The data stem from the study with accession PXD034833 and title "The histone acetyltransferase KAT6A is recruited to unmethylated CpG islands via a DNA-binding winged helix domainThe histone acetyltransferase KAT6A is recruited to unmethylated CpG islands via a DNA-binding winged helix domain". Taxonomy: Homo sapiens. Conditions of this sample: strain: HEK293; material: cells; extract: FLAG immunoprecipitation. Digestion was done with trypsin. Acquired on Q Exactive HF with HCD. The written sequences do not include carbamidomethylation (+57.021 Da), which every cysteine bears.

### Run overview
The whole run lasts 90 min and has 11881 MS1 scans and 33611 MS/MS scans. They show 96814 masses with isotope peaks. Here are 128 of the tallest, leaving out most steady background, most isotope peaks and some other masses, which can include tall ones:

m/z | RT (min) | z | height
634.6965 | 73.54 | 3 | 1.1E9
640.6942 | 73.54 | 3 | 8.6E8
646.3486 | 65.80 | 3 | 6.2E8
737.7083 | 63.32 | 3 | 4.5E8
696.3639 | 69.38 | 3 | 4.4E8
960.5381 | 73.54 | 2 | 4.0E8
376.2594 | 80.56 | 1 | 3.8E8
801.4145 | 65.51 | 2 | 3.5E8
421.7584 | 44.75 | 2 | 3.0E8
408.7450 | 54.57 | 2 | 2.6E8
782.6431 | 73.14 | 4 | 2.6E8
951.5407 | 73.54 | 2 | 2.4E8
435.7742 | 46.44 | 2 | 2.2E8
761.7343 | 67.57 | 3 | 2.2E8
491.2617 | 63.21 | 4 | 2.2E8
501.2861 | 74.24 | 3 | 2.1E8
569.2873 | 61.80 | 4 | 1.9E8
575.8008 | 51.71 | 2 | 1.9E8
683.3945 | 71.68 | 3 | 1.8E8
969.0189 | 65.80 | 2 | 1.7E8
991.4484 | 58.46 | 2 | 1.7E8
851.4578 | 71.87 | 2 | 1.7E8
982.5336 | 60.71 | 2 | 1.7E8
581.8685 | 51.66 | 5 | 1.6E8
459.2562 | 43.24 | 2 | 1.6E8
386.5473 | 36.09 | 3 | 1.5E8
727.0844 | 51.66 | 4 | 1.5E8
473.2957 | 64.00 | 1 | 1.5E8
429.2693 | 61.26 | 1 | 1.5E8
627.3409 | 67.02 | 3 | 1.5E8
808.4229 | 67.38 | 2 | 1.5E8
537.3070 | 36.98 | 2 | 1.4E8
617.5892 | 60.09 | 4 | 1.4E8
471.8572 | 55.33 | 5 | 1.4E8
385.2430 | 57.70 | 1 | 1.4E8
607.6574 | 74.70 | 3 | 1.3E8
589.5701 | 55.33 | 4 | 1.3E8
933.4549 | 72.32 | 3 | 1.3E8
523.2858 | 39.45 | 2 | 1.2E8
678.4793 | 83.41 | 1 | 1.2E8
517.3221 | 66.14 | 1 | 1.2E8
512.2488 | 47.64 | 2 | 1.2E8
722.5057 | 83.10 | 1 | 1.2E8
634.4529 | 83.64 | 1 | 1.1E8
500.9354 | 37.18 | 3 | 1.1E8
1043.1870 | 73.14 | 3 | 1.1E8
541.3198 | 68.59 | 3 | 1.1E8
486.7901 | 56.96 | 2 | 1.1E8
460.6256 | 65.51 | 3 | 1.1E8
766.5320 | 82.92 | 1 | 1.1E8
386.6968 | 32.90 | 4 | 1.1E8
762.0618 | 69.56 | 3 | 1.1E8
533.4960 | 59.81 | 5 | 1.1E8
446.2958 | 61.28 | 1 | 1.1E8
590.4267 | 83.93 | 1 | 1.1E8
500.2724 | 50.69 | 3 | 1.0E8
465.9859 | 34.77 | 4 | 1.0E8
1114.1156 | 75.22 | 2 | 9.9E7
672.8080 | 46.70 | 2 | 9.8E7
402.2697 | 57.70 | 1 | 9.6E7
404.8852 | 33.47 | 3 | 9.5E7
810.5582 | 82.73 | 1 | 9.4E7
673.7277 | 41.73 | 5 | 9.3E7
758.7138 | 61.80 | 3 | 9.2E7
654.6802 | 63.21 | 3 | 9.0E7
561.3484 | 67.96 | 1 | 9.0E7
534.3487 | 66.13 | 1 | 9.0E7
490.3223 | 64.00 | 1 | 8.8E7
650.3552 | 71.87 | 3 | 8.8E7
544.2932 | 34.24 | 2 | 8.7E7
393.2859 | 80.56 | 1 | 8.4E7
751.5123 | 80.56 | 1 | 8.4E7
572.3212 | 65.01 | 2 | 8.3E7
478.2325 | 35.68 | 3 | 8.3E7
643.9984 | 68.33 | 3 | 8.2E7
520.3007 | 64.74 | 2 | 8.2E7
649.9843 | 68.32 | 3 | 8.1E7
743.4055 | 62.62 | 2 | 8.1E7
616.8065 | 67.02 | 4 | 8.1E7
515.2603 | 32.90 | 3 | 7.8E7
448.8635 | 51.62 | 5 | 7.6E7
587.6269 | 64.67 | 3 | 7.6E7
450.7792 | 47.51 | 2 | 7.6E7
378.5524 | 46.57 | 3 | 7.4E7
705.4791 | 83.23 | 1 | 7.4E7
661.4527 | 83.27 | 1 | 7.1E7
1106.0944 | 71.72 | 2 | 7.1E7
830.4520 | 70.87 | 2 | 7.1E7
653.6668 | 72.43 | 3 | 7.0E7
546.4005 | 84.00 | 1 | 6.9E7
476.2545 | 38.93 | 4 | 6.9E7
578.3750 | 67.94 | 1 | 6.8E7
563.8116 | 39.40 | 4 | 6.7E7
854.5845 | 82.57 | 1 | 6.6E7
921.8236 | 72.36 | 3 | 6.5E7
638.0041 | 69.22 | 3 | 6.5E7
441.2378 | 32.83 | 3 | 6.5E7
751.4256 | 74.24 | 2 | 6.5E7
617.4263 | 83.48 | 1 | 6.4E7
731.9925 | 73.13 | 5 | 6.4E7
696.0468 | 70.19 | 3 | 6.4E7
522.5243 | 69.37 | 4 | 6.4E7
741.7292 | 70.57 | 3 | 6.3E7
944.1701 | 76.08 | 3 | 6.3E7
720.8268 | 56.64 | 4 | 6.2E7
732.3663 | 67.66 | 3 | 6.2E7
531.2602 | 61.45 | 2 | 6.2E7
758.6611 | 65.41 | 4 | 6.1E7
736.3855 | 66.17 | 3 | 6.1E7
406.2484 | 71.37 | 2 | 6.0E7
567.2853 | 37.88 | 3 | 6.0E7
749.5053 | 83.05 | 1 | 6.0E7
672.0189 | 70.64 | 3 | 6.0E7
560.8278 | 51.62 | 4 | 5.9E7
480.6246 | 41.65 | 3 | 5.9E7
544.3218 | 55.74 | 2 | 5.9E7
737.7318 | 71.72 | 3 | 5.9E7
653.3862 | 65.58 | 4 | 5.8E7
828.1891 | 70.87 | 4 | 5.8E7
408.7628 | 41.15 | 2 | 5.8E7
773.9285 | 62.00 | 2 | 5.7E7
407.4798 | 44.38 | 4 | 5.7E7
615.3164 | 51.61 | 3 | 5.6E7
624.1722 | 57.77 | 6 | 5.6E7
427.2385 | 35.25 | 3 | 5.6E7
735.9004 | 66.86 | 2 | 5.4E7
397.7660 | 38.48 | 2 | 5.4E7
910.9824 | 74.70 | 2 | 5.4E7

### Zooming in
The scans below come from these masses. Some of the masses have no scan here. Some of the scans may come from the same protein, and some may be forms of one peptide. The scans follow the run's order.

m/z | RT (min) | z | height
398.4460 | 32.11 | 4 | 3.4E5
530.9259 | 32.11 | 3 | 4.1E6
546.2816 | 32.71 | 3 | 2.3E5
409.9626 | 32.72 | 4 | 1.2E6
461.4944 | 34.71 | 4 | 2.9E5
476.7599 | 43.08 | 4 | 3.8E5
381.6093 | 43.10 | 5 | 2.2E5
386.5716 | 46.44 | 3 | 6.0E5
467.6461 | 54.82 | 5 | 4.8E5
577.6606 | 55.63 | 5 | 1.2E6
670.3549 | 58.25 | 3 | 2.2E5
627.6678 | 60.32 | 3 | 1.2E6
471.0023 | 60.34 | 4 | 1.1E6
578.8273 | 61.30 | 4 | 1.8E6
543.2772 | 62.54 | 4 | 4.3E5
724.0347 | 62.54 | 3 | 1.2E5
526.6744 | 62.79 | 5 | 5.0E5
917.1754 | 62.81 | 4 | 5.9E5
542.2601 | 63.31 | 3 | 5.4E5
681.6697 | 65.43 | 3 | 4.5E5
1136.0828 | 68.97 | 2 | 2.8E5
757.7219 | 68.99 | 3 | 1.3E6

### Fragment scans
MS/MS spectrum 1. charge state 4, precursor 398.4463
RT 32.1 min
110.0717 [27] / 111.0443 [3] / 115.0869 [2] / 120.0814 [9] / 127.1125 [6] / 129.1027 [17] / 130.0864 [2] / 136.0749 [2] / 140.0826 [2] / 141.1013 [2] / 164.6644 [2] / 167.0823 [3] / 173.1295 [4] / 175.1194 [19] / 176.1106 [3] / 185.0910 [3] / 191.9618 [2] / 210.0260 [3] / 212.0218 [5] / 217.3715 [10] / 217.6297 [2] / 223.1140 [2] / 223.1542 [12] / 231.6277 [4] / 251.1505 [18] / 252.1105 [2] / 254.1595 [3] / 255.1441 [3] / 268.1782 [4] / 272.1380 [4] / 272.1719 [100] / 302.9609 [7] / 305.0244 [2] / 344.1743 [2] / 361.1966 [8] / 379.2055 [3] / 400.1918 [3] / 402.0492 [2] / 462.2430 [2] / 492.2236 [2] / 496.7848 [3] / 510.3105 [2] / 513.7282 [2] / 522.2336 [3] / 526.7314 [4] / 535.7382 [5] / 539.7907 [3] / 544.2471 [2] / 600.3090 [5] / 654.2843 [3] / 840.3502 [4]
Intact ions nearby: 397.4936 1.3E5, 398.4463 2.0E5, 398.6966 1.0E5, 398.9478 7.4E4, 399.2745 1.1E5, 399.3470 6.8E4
Leading candidate: HLQTGENHTSVDPR
Probability correct: 90%
Runners-up: none in contention
Annotation:
272.1719,y2
110.0717,immonium H
175.1194,y1
251.1505,b2
223.1542,a2
361.1966,b3-H2O
231.6277,b4-H2O²⁺
254.1595,y2-H2O
379.2055,b3
255.1441,y2-NH3
462.2430,b4-H2O
252.1105,int NH
544.2471,b10-H2O²⁺

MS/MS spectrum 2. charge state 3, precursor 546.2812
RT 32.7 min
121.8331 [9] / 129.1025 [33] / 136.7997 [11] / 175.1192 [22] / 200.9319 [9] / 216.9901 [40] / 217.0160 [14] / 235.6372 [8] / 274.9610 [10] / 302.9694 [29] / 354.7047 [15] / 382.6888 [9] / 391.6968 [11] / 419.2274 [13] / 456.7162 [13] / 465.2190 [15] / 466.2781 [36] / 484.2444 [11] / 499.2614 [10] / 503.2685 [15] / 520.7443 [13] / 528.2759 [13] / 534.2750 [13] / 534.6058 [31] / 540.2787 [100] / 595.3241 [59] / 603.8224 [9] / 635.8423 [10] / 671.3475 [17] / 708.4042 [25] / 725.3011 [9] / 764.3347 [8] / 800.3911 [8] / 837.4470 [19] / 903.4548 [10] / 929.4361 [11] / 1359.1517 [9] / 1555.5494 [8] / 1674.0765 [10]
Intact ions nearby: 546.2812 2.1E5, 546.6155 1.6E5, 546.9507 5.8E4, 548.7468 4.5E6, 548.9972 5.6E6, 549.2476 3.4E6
Leading candidate: EQREKEEIEKYR
Probability correct: 99%
Runners-up: none in contention
Annotation:
540.2787,precursor-H2O³⁺
595.3241,y4
466.2781,y3
708.4042,y5
175.1192,y1
837.4470,y6
671.3475,b5
503.2685,y11³⁺
354.7047,y5²⁺
465.2190,b7²⁺
419.2274,y6²⁺
929.4361,b7
391.6968,b6-H2O²⁺
800.3911,b6

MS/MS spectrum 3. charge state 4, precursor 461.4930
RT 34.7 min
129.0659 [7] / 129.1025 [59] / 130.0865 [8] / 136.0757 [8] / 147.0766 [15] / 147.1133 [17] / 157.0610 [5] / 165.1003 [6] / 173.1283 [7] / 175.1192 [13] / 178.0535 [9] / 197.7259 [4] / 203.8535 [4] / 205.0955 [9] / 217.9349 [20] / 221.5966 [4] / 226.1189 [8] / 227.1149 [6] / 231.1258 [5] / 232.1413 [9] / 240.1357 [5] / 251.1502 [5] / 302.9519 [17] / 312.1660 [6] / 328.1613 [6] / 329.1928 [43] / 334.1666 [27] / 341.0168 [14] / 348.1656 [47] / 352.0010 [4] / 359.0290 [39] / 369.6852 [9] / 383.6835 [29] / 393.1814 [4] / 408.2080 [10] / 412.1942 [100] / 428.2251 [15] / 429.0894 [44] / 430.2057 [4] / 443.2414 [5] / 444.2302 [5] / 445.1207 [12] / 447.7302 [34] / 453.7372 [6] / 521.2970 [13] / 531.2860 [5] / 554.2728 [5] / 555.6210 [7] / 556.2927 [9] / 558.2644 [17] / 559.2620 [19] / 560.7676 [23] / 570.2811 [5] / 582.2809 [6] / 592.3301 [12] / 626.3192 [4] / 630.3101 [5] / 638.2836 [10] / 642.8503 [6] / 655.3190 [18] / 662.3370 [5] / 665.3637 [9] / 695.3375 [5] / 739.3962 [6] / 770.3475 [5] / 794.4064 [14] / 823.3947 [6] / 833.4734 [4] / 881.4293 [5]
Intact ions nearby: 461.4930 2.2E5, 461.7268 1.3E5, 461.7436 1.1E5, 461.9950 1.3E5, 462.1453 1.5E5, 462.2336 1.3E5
Leading candidate: SRPSMANEKHLALSSSK
Probability correct: 90%
Runners-up: none in contention
Annotation:
129.1025,y1-H2O
560.7676,b10-H2O²⁺
559.2620,b5
147.1133,y1
428.2251,b4
521.2970,y5
592.3301,y6
408.2080,y4
130.0865,y1-NH3
227.1149,b2-NH3
642.8503,y12²⁺
630.3101,b6
626.3192,b11²⁺

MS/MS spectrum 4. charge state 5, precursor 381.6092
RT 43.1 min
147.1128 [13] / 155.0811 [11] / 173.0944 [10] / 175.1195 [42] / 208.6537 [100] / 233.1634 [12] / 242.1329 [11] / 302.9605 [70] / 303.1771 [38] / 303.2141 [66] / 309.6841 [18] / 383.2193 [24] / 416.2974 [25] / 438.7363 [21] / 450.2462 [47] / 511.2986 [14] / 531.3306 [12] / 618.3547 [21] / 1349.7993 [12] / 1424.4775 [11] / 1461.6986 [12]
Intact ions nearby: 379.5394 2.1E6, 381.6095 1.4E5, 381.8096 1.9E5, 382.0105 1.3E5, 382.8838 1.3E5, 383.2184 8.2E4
Leading candidate: MERPKIQQQFSDLKR
Probability correct: 90%
Runners-up: none in contention
Annotation:
208.6537,y3²⁺
303.2141,y2
175.1195,y1
416.2974,y3
383.2193,y6²⁺
618.3547,y5
438.7363,y7-NH3²⁺
309.6841,y5²⁺
511.2986,int ERPK
531.3306,y4

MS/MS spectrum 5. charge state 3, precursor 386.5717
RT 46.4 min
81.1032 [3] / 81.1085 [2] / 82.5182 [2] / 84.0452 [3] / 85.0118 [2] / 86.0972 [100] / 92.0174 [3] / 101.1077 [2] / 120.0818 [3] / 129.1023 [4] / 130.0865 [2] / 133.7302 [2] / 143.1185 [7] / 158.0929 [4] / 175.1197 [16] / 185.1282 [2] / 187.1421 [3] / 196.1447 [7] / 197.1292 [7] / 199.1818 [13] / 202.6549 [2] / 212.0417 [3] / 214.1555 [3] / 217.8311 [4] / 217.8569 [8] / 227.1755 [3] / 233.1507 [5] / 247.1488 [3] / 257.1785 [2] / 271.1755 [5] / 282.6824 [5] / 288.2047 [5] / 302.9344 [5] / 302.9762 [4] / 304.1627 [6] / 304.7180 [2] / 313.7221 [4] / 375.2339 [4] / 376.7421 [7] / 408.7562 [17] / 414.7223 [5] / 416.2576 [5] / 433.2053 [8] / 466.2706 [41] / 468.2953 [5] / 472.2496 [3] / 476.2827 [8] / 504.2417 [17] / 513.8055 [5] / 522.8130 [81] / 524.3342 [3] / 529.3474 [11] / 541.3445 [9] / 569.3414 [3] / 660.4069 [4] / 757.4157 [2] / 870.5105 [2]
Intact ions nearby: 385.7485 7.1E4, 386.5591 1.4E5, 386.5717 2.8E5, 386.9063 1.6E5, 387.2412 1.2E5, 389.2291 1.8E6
Leading candidate: IIDRAITSLR
Probability correct: 99%
Runners-up: none in contention
Annotation:
86.0972,immonium L/I
522.8130,y9²⁺
466.2706,y8²⁺
408.7562,y7²⁺
175.1197,y1
199.1818,a2
541.3445,a5
476.2827,y4
271.1755,y2-NH3
288.2047,y2
513.8055,y9-H2O²⁺
660.4069,y6
158.0929,y1-NH3
375.2339,y3
227.1755,b2
569.3414,b5
870.5105,b8
185.1282,int AI

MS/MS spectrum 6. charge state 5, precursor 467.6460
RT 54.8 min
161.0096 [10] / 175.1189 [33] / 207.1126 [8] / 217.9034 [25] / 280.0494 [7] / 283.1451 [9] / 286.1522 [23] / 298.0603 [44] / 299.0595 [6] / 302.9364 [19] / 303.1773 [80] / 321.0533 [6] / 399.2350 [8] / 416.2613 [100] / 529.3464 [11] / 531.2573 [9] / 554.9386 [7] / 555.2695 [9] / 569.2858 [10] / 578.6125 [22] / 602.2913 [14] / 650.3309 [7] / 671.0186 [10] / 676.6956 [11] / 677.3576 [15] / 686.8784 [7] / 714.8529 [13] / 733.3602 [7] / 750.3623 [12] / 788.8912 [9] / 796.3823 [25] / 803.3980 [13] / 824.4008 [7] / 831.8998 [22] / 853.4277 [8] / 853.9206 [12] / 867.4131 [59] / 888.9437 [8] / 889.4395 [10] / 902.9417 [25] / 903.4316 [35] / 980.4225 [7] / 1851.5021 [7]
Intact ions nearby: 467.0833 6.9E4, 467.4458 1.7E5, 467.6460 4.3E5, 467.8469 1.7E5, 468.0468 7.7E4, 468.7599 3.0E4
Leading candidate: AAYFEKNHGTRESLEALLQR at M+1
Probability correct: 90%
Runners-up: none in contention
Annotation:
416.2613,y3
303.1773,y2
867.4131,b15²⁺
175.1189,y1
902.9417,b16²⁺
286.1522,y2-NH3
578.6125,b15³⁺
602.2913,b16³⁺
676.6956,y17³⁺
529.3464,y4
399.2350,y3-NH3
824.4008,b7
686.8784,y12²⁺

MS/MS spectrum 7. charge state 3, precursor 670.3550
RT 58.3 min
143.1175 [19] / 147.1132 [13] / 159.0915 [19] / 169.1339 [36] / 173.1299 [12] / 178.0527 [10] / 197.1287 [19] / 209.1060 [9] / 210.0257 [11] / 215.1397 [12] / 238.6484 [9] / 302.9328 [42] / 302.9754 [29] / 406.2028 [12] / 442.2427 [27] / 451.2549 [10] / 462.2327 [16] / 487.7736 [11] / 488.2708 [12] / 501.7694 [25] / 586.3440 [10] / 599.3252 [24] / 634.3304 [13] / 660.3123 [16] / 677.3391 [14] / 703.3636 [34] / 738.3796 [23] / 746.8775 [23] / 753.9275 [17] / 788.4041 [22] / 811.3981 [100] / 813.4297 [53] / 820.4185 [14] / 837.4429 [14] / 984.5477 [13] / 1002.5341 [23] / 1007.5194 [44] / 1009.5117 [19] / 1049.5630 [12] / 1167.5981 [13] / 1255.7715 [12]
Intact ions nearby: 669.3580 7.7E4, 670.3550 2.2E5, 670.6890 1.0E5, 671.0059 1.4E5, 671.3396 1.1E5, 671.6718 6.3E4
Leading candidate: NPRYEKLTPVPDSFFAK
Probability correct: 90%
Runners-up: none in contention
Annotation:
811.3981,y7
1007.5194,y9
442.2427,b7-H2O²⁺
501.7694,b8²⁺
599.3252,y5
1002.5341,b8
788.4041,b6
660.3123,b5
147.1132,y1
406.2028,y7²⁺
451.2549,b7²⁺

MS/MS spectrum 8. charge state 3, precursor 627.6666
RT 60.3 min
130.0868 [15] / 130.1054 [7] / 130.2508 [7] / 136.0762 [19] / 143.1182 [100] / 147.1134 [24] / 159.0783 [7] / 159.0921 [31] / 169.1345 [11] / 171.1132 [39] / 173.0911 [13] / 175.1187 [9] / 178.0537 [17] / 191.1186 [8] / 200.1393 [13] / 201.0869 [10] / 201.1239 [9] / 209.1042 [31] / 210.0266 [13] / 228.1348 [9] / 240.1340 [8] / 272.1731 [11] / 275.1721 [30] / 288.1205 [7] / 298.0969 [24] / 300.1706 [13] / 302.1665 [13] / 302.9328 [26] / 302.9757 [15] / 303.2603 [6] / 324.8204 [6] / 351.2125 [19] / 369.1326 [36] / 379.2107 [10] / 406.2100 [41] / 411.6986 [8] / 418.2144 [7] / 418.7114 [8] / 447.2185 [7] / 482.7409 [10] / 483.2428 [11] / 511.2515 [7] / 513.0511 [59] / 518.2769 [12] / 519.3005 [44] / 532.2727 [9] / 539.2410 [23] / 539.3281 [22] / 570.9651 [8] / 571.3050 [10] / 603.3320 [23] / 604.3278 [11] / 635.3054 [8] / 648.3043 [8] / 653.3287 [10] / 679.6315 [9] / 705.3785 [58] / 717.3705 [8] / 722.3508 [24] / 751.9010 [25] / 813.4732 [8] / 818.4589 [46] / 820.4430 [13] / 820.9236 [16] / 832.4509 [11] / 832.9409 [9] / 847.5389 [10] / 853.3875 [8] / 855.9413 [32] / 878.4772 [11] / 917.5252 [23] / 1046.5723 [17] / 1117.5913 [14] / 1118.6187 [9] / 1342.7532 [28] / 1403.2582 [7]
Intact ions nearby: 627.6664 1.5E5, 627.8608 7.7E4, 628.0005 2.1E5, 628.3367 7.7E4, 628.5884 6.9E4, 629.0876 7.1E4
Leading candidate: AVAHCPKAEVLWLMGAK
Probability correct: 99%
Runners-up: none in contention
Annotation:
143.1182,a2
705.3785,y6
818.4589,y7
519.3005,y5
406.2100,y4
171.1132,b2
369.1326,int AHC
855.9413,y15²⁺
159.0921,immonium W
209.1042,int AH
275.1721,y3
1342.7532,y12
751.9010,y13²⁺
298.0969,int HC
147.1134,y1
917.5252,y8
539.2410,b5
351.2125,a4
1046.5723,y9
130.0868,y1-NH3
1117.5913,y10
200.1393,y2-H2O
173.0911,int AE-CO
300.1706,int LW
483.2428,b9²⁺+i
482.7409,b9²⁺
571.3050,y15³⁺+i
201.0869,int AE
379.2107,b4
532.2727,b10²⁺
201.1239,y2-NH3
570.9651,y15³⁺
418.2144,b8²⁺

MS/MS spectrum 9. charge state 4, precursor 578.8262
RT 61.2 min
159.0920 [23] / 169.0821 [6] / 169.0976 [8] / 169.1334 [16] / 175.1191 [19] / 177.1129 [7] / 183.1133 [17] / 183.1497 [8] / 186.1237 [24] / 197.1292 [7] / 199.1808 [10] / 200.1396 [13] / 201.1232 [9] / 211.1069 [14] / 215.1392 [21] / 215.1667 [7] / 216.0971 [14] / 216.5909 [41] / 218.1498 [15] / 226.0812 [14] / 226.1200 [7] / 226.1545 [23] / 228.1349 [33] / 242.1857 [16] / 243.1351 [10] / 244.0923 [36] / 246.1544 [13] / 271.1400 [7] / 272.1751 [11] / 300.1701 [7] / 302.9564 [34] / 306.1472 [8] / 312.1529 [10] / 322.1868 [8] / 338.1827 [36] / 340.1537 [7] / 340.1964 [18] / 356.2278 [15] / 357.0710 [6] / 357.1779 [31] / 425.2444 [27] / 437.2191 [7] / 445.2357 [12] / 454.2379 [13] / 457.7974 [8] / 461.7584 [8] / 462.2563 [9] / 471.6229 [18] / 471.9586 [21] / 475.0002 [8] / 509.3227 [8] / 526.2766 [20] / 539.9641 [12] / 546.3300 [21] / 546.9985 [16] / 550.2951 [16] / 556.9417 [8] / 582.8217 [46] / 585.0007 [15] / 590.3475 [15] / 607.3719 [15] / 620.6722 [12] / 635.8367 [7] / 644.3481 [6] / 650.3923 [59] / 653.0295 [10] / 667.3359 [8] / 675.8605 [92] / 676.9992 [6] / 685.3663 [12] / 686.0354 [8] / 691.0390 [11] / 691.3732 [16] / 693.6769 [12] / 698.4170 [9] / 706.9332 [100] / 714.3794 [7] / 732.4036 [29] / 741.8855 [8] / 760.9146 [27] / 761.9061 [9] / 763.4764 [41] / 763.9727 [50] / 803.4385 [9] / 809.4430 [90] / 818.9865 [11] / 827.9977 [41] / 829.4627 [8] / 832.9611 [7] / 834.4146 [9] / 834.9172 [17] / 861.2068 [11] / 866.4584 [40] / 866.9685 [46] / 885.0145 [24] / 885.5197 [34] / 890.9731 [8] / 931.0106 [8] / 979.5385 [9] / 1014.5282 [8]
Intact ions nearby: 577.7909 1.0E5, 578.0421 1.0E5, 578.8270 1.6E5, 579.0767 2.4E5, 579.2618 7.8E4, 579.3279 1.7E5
Leading candidate: LKNPKNPGLWLESVRLEYR
Probability correct: 99%
Runners-up: none in contention
Annotation:
675.8605,y10²⁺
809.4430,y13²⁺
582.8217,y9²⁺
866.4584,y14²⁺
338.1827,y2
732.4036,y11²⁺
425.2444,b8²⁺
760.9146,y12²⁺
159.0920,immonium W
526.2766,y8²⁺
175.1191,y1
340.1964,int KNP
242.1857,b2
691.3732,y17³⁺+i
356.2278,b3
454.2379,int NPKN
620.6722,y15³⁺
539.9641,y13³⁺
691.0390,y17³⁺
653.0295,y16³⁺
462.2563,y7²⁺+i
979.5385,b17-NH3²⁺
461.7584,y7²⁺

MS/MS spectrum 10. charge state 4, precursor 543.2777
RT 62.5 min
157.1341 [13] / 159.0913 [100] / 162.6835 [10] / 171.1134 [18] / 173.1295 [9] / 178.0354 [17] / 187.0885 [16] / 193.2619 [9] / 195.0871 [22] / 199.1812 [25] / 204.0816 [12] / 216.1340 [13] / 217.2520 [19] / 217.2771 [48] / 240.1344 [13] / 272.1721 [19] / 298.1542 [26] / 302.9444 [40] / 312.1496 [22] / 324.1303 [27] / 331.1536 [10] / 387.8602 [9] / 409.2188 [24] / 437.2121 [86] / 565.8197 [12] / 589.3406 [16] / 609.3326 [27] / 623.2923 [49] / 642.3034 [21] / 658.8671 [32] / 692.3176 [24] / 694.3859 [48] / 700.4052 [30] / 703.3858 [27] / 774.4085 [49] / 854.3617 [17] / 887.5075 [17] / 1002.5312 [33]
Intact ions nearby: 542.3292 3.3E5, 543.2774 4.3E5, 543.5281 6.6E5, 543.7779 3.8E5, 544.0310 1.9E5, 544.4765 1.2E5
Leading candidate: HGELWCAVSKDIANWQKK
Probability correct: 99%
Runners-up: none in contention
Annotation:
159.0913,immonium W
437.2121,b4
623.2923,b5
774.4085,y13²⁺
694.3859,y12²⁺
1002.5312,y8
658.8671,y11²⁺
324.1303,b3
609.3326,y10²⁺
703.3858,y5
409.2188,a4
312.1496,b5²⁺
195.0871,b2
171.1134,int AV
887.5075,y7
854.3617,b7
589.3406,y4
216.1340,int SK
565.8197,y9²⁺

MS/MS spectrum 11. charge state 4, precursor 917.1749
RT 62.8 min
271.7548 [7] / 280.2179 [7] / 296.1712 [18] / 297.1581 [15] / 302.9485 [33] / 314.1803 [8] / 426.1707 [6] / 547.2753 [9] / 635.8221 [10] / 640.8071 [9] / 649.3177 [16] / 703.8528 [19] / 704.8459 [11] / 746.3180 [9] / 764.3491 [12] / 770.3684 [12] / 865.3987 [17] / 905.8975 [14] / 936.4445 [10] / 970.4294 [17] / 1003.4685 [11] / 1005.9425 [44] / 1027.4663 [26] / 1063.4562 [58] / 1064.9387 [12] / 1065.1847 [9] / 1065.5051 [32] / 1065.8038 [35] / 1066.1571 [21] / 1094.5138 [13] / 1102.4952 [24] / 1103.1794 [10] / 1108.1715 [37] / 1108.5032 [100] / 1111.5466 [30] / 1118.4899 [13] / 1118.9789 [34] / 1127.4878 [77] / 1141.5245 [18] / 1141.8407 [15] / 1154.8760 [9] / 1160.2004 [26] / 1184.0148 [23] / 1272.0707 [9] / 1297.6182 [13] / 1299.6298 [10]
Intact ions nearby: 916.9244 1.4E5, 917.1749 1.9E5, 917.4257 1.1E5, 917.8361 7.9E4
Leading candidate: ANGVEINREQWIQDAEECDRAGSVATCQAVMR at M+2
Probability correct: 90%
Runners-up: none in contention
Annotation:
1108.5032,y28³⁺+i
1127.4878,y20²⁺
1063.4562,y19²⁺
1005.9425,y18²⁺
1108.1715,y28³⁺
1118.9789,y20-NH3²⁺
1111.5466,b10
1027.4663,y26³⁺
1160.2004,y30³⁺
1184.0148,y21²⁺
703.8528,y13²⁺
970.4294,y17²⁺
865.3987,y7
649.3177,b11²⁺
905.8975,y16²⁺
1118.4899,y20-H2O²⁺
1094.5138,b10-NH3
1297.6182,b11
764.3491,y6
936.4445,y8
640.8071,b11-NH3²⁺
547.2753,b10-H2O²⁺

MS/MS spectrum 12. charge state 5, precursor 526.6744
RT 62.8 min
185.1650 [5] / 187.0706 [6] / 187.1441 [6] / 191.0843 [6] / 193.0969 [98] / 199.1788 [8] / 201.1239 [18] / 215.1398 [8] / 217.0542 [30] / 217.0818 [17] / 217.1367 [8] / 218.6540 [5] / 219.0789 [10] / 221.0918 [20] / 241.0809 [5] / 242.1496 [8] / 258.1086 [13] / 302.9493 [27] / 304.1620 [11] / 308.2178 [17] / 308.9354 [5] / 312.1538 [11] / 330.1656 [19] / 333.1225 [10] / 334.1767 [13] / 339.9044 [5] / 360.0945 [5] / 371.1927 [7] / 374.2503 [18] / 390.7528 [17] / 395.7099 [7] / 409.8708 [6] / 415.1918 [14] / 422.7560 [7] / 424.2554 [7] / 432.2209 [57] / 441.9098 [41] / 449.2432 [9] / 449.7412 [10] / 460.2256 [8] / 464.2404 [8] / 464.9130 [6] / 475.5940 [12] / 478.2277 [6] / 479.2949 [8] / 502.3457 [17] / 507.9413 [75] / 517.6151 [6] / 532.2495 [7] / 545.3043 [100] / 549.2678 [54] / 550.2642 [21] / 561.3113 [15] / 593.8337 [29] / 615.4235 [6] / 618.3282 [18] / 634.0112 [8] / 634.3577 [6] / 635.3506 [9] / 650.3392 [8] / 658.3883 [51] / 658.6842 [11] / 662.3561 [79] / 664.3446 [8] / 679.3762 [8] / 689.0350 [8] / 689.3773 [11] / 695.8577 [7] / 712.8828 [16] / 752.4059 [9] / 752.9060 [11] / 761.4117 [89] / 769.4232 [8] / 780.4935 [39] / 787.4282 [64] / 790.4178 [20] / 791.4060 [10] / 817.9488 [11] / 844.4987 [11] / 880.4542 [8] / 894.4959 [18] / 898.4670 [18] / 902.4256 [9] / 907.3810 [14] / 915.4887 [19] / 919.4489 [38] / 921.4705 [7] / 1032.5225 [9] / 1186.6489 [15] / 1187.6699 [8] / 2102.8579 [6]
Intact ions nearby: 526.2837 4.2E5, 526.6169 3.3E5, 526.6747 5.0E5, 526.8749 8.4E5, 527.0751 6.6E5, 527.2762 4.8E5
Leading candidate: GYLTDLNSMIPTHGGDINDIKKAR
Probability correct: 99%
Runners-up: none in contention
Annotation:
193.0969,a2
761.4117,y14²⁺
662.3561,y12²⁺
507.9413,y14³⁺
441.9098,y12³⁺
593.8337,y11²⁺
221.0918,b2
330.1656,int LTD
618.3282,y17³⁺
374.2503,y3
308.2178,y5²⁺
502.3457,y4
712.8828,y13²⁺
1186.6489,y11
334.1767,b3
475.5940,y13³⁺
844.4987,y7
752.9060,y14-NH3²⁺
817.9488,y15²⁺
312.1538,int LTD-H2O
333.1225,int NSM
752.4059,y14-H2O²⁺
479.2949,y8²⁺
422.7560,y7²⁺
532.2495,b5-H2O
615.4235,y5
Likely interfering peptide: KYADALQEIIQER/3 at m/z 526.28, with y2 304.1620, y3 432.2209, b4 478.2277, y4 545.3043, b5 549.2678, y5 658.3883, y6 787.4282, y7 915.4887, b8 919.4489

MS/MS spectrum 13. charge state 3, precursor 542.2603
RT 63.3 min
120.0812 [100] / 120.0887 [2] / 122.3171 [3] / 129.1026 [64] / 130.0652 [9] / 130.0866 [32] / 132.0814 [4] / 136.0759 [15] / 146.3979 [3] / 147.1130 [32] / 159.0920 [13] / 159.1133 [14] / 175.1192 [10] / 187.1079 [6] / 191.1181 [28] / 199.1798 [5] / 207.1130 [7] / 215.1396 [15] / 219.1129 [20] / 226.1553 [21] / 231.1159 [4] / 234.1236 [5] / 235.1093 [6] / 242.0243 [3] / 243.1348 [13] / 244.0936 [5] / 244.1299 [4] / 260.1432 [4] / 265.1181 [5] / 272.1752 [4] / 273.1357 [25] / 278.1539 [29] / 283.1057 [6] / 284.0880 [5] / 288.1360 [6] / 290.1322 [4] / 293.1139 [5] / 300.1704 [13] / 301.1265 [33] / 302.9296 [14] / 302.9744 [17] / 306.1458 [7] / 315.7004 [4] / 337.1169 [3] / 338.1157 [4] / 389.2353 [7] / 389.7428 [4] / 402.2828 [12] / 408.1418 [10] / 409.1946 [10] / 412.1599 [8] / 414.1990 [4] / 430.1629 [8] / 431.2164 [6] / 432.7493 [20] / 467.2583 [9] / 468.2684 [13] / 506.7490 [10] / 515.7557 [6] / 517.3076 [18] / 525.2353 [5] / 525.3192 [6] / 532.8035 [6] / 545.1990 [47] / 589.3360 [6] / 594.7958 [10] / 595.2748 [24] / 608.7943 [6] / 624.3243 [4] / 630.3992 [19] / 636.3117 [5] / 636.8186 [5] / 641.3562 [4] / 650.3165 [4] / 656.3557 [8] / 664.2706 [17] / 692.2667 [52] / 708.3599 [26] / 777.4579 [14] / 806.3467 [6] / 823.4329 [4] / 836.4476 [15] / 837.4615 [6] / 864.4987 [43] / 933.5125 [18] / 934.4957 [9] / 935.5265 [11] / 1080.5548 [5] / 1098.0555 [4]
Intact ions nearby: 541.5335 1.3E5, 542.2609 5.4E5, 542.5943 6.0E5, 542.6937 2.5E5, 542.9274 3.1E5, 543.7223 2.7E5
Leading candidate: HYEDFPKLWMMK
Probability correct: 99%
Runners-up: none in contention
Annotation:
120.0812,immonium F
129.1026,y1-H2O
692.2667,b5
545.1990,b4
301.1265,b2
130.0866,y1-NH3
147.1130,y1
278.1539,y2
708.3599,y5
273.1357,a2
595.2748,y4
226.1553,int PK
933.5125,y7
664.2706,a5
836.4476,y6
136.0759,immonium Y
159.0920,immonium W
300.1704,int LW
409.1946,y3
408.1418,int YED
506.7490,b8-H2O²⁺
467.2583,y7²⁺
656.3557,int PKLWM
412.1599,b3-H2O
525.3192,int PKLW
515.7557,b8²⁺
608.7943,b9²⁺
265.1181,int YE-CO
293.1139,int YE
260.1432,y2-H2O
272.1752,int LW-CO

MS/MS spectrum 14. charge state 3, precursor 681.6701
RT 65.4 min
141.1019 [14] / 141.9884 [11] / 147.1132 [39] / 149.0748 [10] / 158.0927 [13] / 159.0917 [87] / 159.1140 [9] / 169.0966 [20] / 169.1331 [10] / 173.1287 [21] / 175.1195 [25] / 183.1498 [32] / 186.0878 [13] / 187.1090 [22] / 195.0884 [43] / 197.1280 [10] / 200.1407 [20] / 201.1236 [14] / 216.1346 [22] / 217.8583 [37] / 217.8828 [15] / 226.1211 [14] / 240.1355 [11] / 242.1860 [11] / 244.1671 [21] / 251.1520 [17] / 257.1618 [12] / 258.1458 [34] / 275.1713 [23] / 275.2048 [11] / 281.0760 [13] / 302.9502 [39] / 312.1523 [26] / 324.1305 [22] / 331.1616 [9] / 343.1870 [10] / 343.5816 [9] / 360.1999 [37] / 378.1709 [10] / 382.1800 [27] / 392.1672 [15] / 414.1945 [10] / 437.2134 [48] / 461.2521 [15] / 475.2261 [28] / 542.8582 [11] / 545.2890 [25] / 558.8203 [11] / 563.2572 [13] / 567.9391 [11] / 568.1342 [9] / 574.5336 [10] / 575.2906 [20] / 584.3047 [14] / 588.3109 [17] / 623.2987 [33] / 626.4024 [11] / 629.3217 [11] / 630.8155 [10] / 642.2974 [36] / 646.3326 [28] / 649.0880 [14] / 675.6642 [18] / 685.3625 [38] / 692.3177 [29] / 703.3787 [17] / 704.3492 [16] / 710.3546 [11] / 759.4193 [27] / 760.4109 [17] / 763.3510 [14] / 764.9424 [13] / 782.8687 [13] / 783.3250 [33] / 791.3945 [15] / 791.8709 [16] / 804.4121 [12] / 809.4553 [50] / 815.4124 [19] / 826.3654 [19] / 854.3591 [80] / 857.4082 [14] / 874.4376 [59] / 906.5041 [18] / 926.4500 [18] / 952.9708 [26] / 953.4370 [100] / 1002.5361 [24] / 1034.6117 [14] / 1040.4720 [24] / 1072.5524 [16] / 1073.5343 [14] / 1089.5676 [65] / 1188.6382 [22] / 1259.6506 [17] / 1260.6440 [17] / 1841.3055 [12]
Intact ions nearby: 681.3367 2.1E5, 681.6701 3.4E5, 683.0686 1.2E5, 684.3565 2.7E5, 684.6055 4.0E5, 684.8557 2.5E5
Leading candidate: HGELWCAVSKDIANWQK at M+1
Probability correct: 99%
Runners-up: none in contention
Annotation:
953.4370,b8
159.0917,immonium W
854.3591,b7
1089.5676,y9
874.4376,y7
437.2134,b4
195.0884,b2
147.1132,y1
642.2974,b11²⁺
258.1458,y2-NH3
623.2987,b5
783.3250,b6
646.3326,y5
759.4193,y6
312.1523,b5²⁺
952.9708,y16²⁺
545.2890,y9²⁺
1002.5361,y8
1040.4720,b9
275.1713,y2
324.1305,b3
1188.6382,y10
187.1090,int VS
216.1346,int SK
169.0966,int VS-H2O
575.2906,y4
826.3654,a7
675.6642,precursor-NH3³⁺
1072.5524,y9-NH3
392.1672,b6²⁺
461.2521,y3
857.4082,y7-NH3
782.8687,b14-NH3²⁺
158.0927,int AN-CO
186.0878,int AN
257.1618,y2-H2O
710.3546,y12²⁺
331.1616,int SKD
159.1140,int VS-CO

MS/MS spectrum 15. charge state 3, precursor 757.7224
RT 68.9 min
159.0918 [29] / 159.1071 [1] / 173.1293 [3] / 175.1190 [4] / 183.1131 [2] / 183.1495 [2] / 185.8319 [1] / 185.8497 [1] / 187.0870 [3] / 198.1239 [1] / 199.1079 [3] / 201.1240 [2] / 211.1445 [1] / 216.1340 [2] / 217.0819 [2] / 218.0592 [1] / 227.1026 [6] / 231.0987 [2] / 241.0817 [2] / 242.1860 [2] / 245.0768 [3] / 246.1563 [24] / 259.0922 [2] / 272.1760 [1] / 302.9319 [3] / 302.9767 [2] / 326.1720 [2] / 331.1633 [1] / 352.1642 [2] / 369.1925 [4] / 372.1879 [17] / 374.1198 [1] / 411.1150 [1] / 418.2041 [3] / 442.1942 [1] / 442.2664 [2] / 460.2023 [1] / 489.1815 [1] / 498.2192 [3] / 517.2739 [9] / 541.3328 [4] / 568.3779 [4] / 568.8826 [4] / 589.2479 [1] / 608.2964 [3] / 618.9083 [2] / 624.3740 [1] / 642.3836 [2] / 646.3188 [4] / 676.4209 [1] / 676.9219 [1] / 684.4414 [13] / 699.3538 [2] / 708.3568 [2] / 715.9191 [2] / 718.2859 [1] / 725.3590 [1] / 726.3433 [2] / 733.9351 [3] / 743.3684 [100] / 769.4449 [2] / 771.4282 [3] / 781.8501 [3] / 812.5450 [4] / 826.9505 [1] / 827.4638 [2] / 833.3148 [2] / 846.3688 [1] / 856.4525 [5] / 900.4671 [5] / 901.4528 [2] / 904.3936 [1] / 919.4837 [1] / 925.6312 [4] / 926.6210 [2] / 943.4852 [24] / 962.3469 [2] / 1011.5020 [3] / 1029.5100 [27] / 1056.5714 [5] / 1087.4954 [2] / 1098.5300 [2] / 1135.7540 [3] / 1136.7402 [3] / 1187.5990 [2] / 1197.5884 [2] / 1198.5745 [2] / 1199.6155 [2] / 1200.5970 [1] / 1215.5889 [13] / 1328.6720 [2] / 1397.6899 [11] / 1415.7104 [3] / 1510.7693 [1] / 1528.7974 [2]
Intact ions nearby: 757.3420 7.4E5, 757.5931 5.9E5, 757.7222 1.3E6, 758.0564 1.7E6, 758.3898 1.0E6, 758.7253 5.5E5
Leading candidate: KLAEVTEEEWLSIPEVGDAR
Probability correct: 99%
Runners-up: none in contention
Annotation:
743.3684,y7
159.0918,immonium W
1029.5100,b9
943.4852,y9
246.1563,y2
372.1879,y7²⁺
1215.5889,b10
1397.6899,b12-H2O
517.2739,y5
227.1026,int PE
856.4525,y8
900.4671,b8
1056.5714,y10
646.3188,y6
175.1190,y1
541.3328,b5
418.2041,y4
608.2964,b10²⁺
199.1079,int PE-CO
771.4282,b7
1415.7104,b12
1011.5020,b9-H2O
173.1293,int VT-CO
498.2192,int PEVGD
442.2664,b4
259.0922,int EE
708.3568,b12²⁺
726.3433,y7-NH3
183.1131,int VT-H2O
642.3836,b6
183.1495,int IP-CO
1328.6720,b11
201.1240,int VT
242.1860,b2
326.1720,int PEV
699.3538,b12-H2O²⁺
231.0987,int TE
1197.5884,b10-H2O
1528.7974,b13
1187.5990,a10
241.0817,int EE-H2O
211.1445,int IP
489.1815,int TEEE
624.3740,b6-H2O
1510.7693,b13-H2O
725.3590,y7-H2O

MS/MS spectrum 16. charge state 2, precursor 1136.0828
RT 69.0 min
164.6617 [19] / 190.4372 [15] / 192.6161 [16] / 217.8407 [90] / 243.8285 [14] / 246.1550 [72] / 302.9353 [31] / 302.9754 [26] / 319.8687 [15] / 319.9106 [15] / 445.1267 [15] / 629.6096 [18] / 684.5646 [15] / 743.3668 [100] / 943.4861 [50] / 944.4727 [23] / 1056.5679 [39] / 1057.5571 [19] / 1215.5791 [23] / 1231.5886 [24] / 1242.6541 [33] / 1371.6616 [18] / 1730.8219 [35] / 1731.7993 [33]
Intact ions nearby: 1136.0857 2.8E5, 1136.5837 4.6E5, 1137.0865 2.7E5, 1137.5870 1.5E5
Same neutral mass as scan 15, in a different charge state and at about the same time. Recurring here: that scan's b10, y2, y7, y9 and y10.
Leading candidate: KLAEVTEEEWLSIPEVGDAR
Probability correct: 90%
Runners-up: none in contention
Annotation:
743.3668,y7
246.1550,y2
943.4861,y9
1056.5679,y10
1730.8219,y15
1242.6541,y11
1215.5791,b10

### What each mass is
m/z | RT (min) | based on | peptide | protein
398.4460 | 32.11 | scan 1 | HLQTGENHTSVDPR | PRPF6
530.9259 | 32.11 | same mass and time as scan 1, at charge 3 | HLQTGENHTSVDPR | PRPF6
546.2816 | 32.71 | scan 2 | EQREKEEIEKYR | PRPF6
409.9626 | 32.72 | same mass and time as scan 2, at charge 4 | EQREKEEIEKYR | PRPF6
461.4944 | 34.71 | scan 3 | SRPSMANEKHLALSSSK | SPTY2D1
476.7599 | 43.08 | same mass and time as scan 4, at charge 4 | MERPKIQQQFSDLKR | PRPF6
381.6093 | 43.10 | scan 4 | MERPKIQQQFSDLKR | PRPF6
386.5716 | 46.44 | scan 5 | IIDRAITSLR | PRPF6
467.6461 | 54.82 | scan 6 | AAYFEKNHGTRESLEALLQR at M+1 | PRPF6
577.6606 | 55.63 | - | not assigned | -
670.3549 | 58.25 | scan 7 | NPRYEKLTPVPDSFFAK | PRPF6
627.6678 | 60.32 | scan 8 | AVAHCPKAEVLWLMGAK | PRPF6
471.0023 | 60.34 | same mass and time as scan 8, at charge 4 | AVAHCPKAEVLWLMGAK | PRPF6
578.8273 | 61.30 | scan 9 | LKNPKNPGLWLESVRLEYR | PRPF6
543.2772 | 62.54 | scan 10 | HGELWCAVSKDIANWQKK | PRPF6
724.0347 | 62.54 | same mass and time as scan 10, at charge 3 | HGELWCAVSKDIANWQKK | PRPF6
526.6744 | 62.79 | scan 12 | GYLTDLNSMIPTHGGDINDIKKAR | PRPF6
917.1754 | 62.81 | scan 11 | ANGVEINREQWIQDAEECDRAGSVATCQAVMR at M+2 | PRPF6
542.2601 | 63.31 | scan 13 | HYEDFPKLWMMK | PRPF6
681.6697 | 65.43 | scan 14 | HGELWCAVSKDIANWQK at M+1 | PRPF6
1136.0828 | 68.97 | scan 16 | KLAEVTEEEWLSIPEVGDAR | PRPF6
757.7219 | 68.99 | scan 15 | KLAEVTEEEWLSIPEVGDAR | PRPF6

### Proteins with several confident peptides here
- Scans 1, 2, 4, 5, 6, 7, 8, 9, 10, 11, 12, 13, 14, 15 and 16: 14 peptides of Pre-mRNA-processing factor 6 (PRPF6, O94906). These scans cover residues 121-167, 173-203, 272-295, 486-527, 580-616, 704-715, 771-789 and 908-925 of its 941 residues.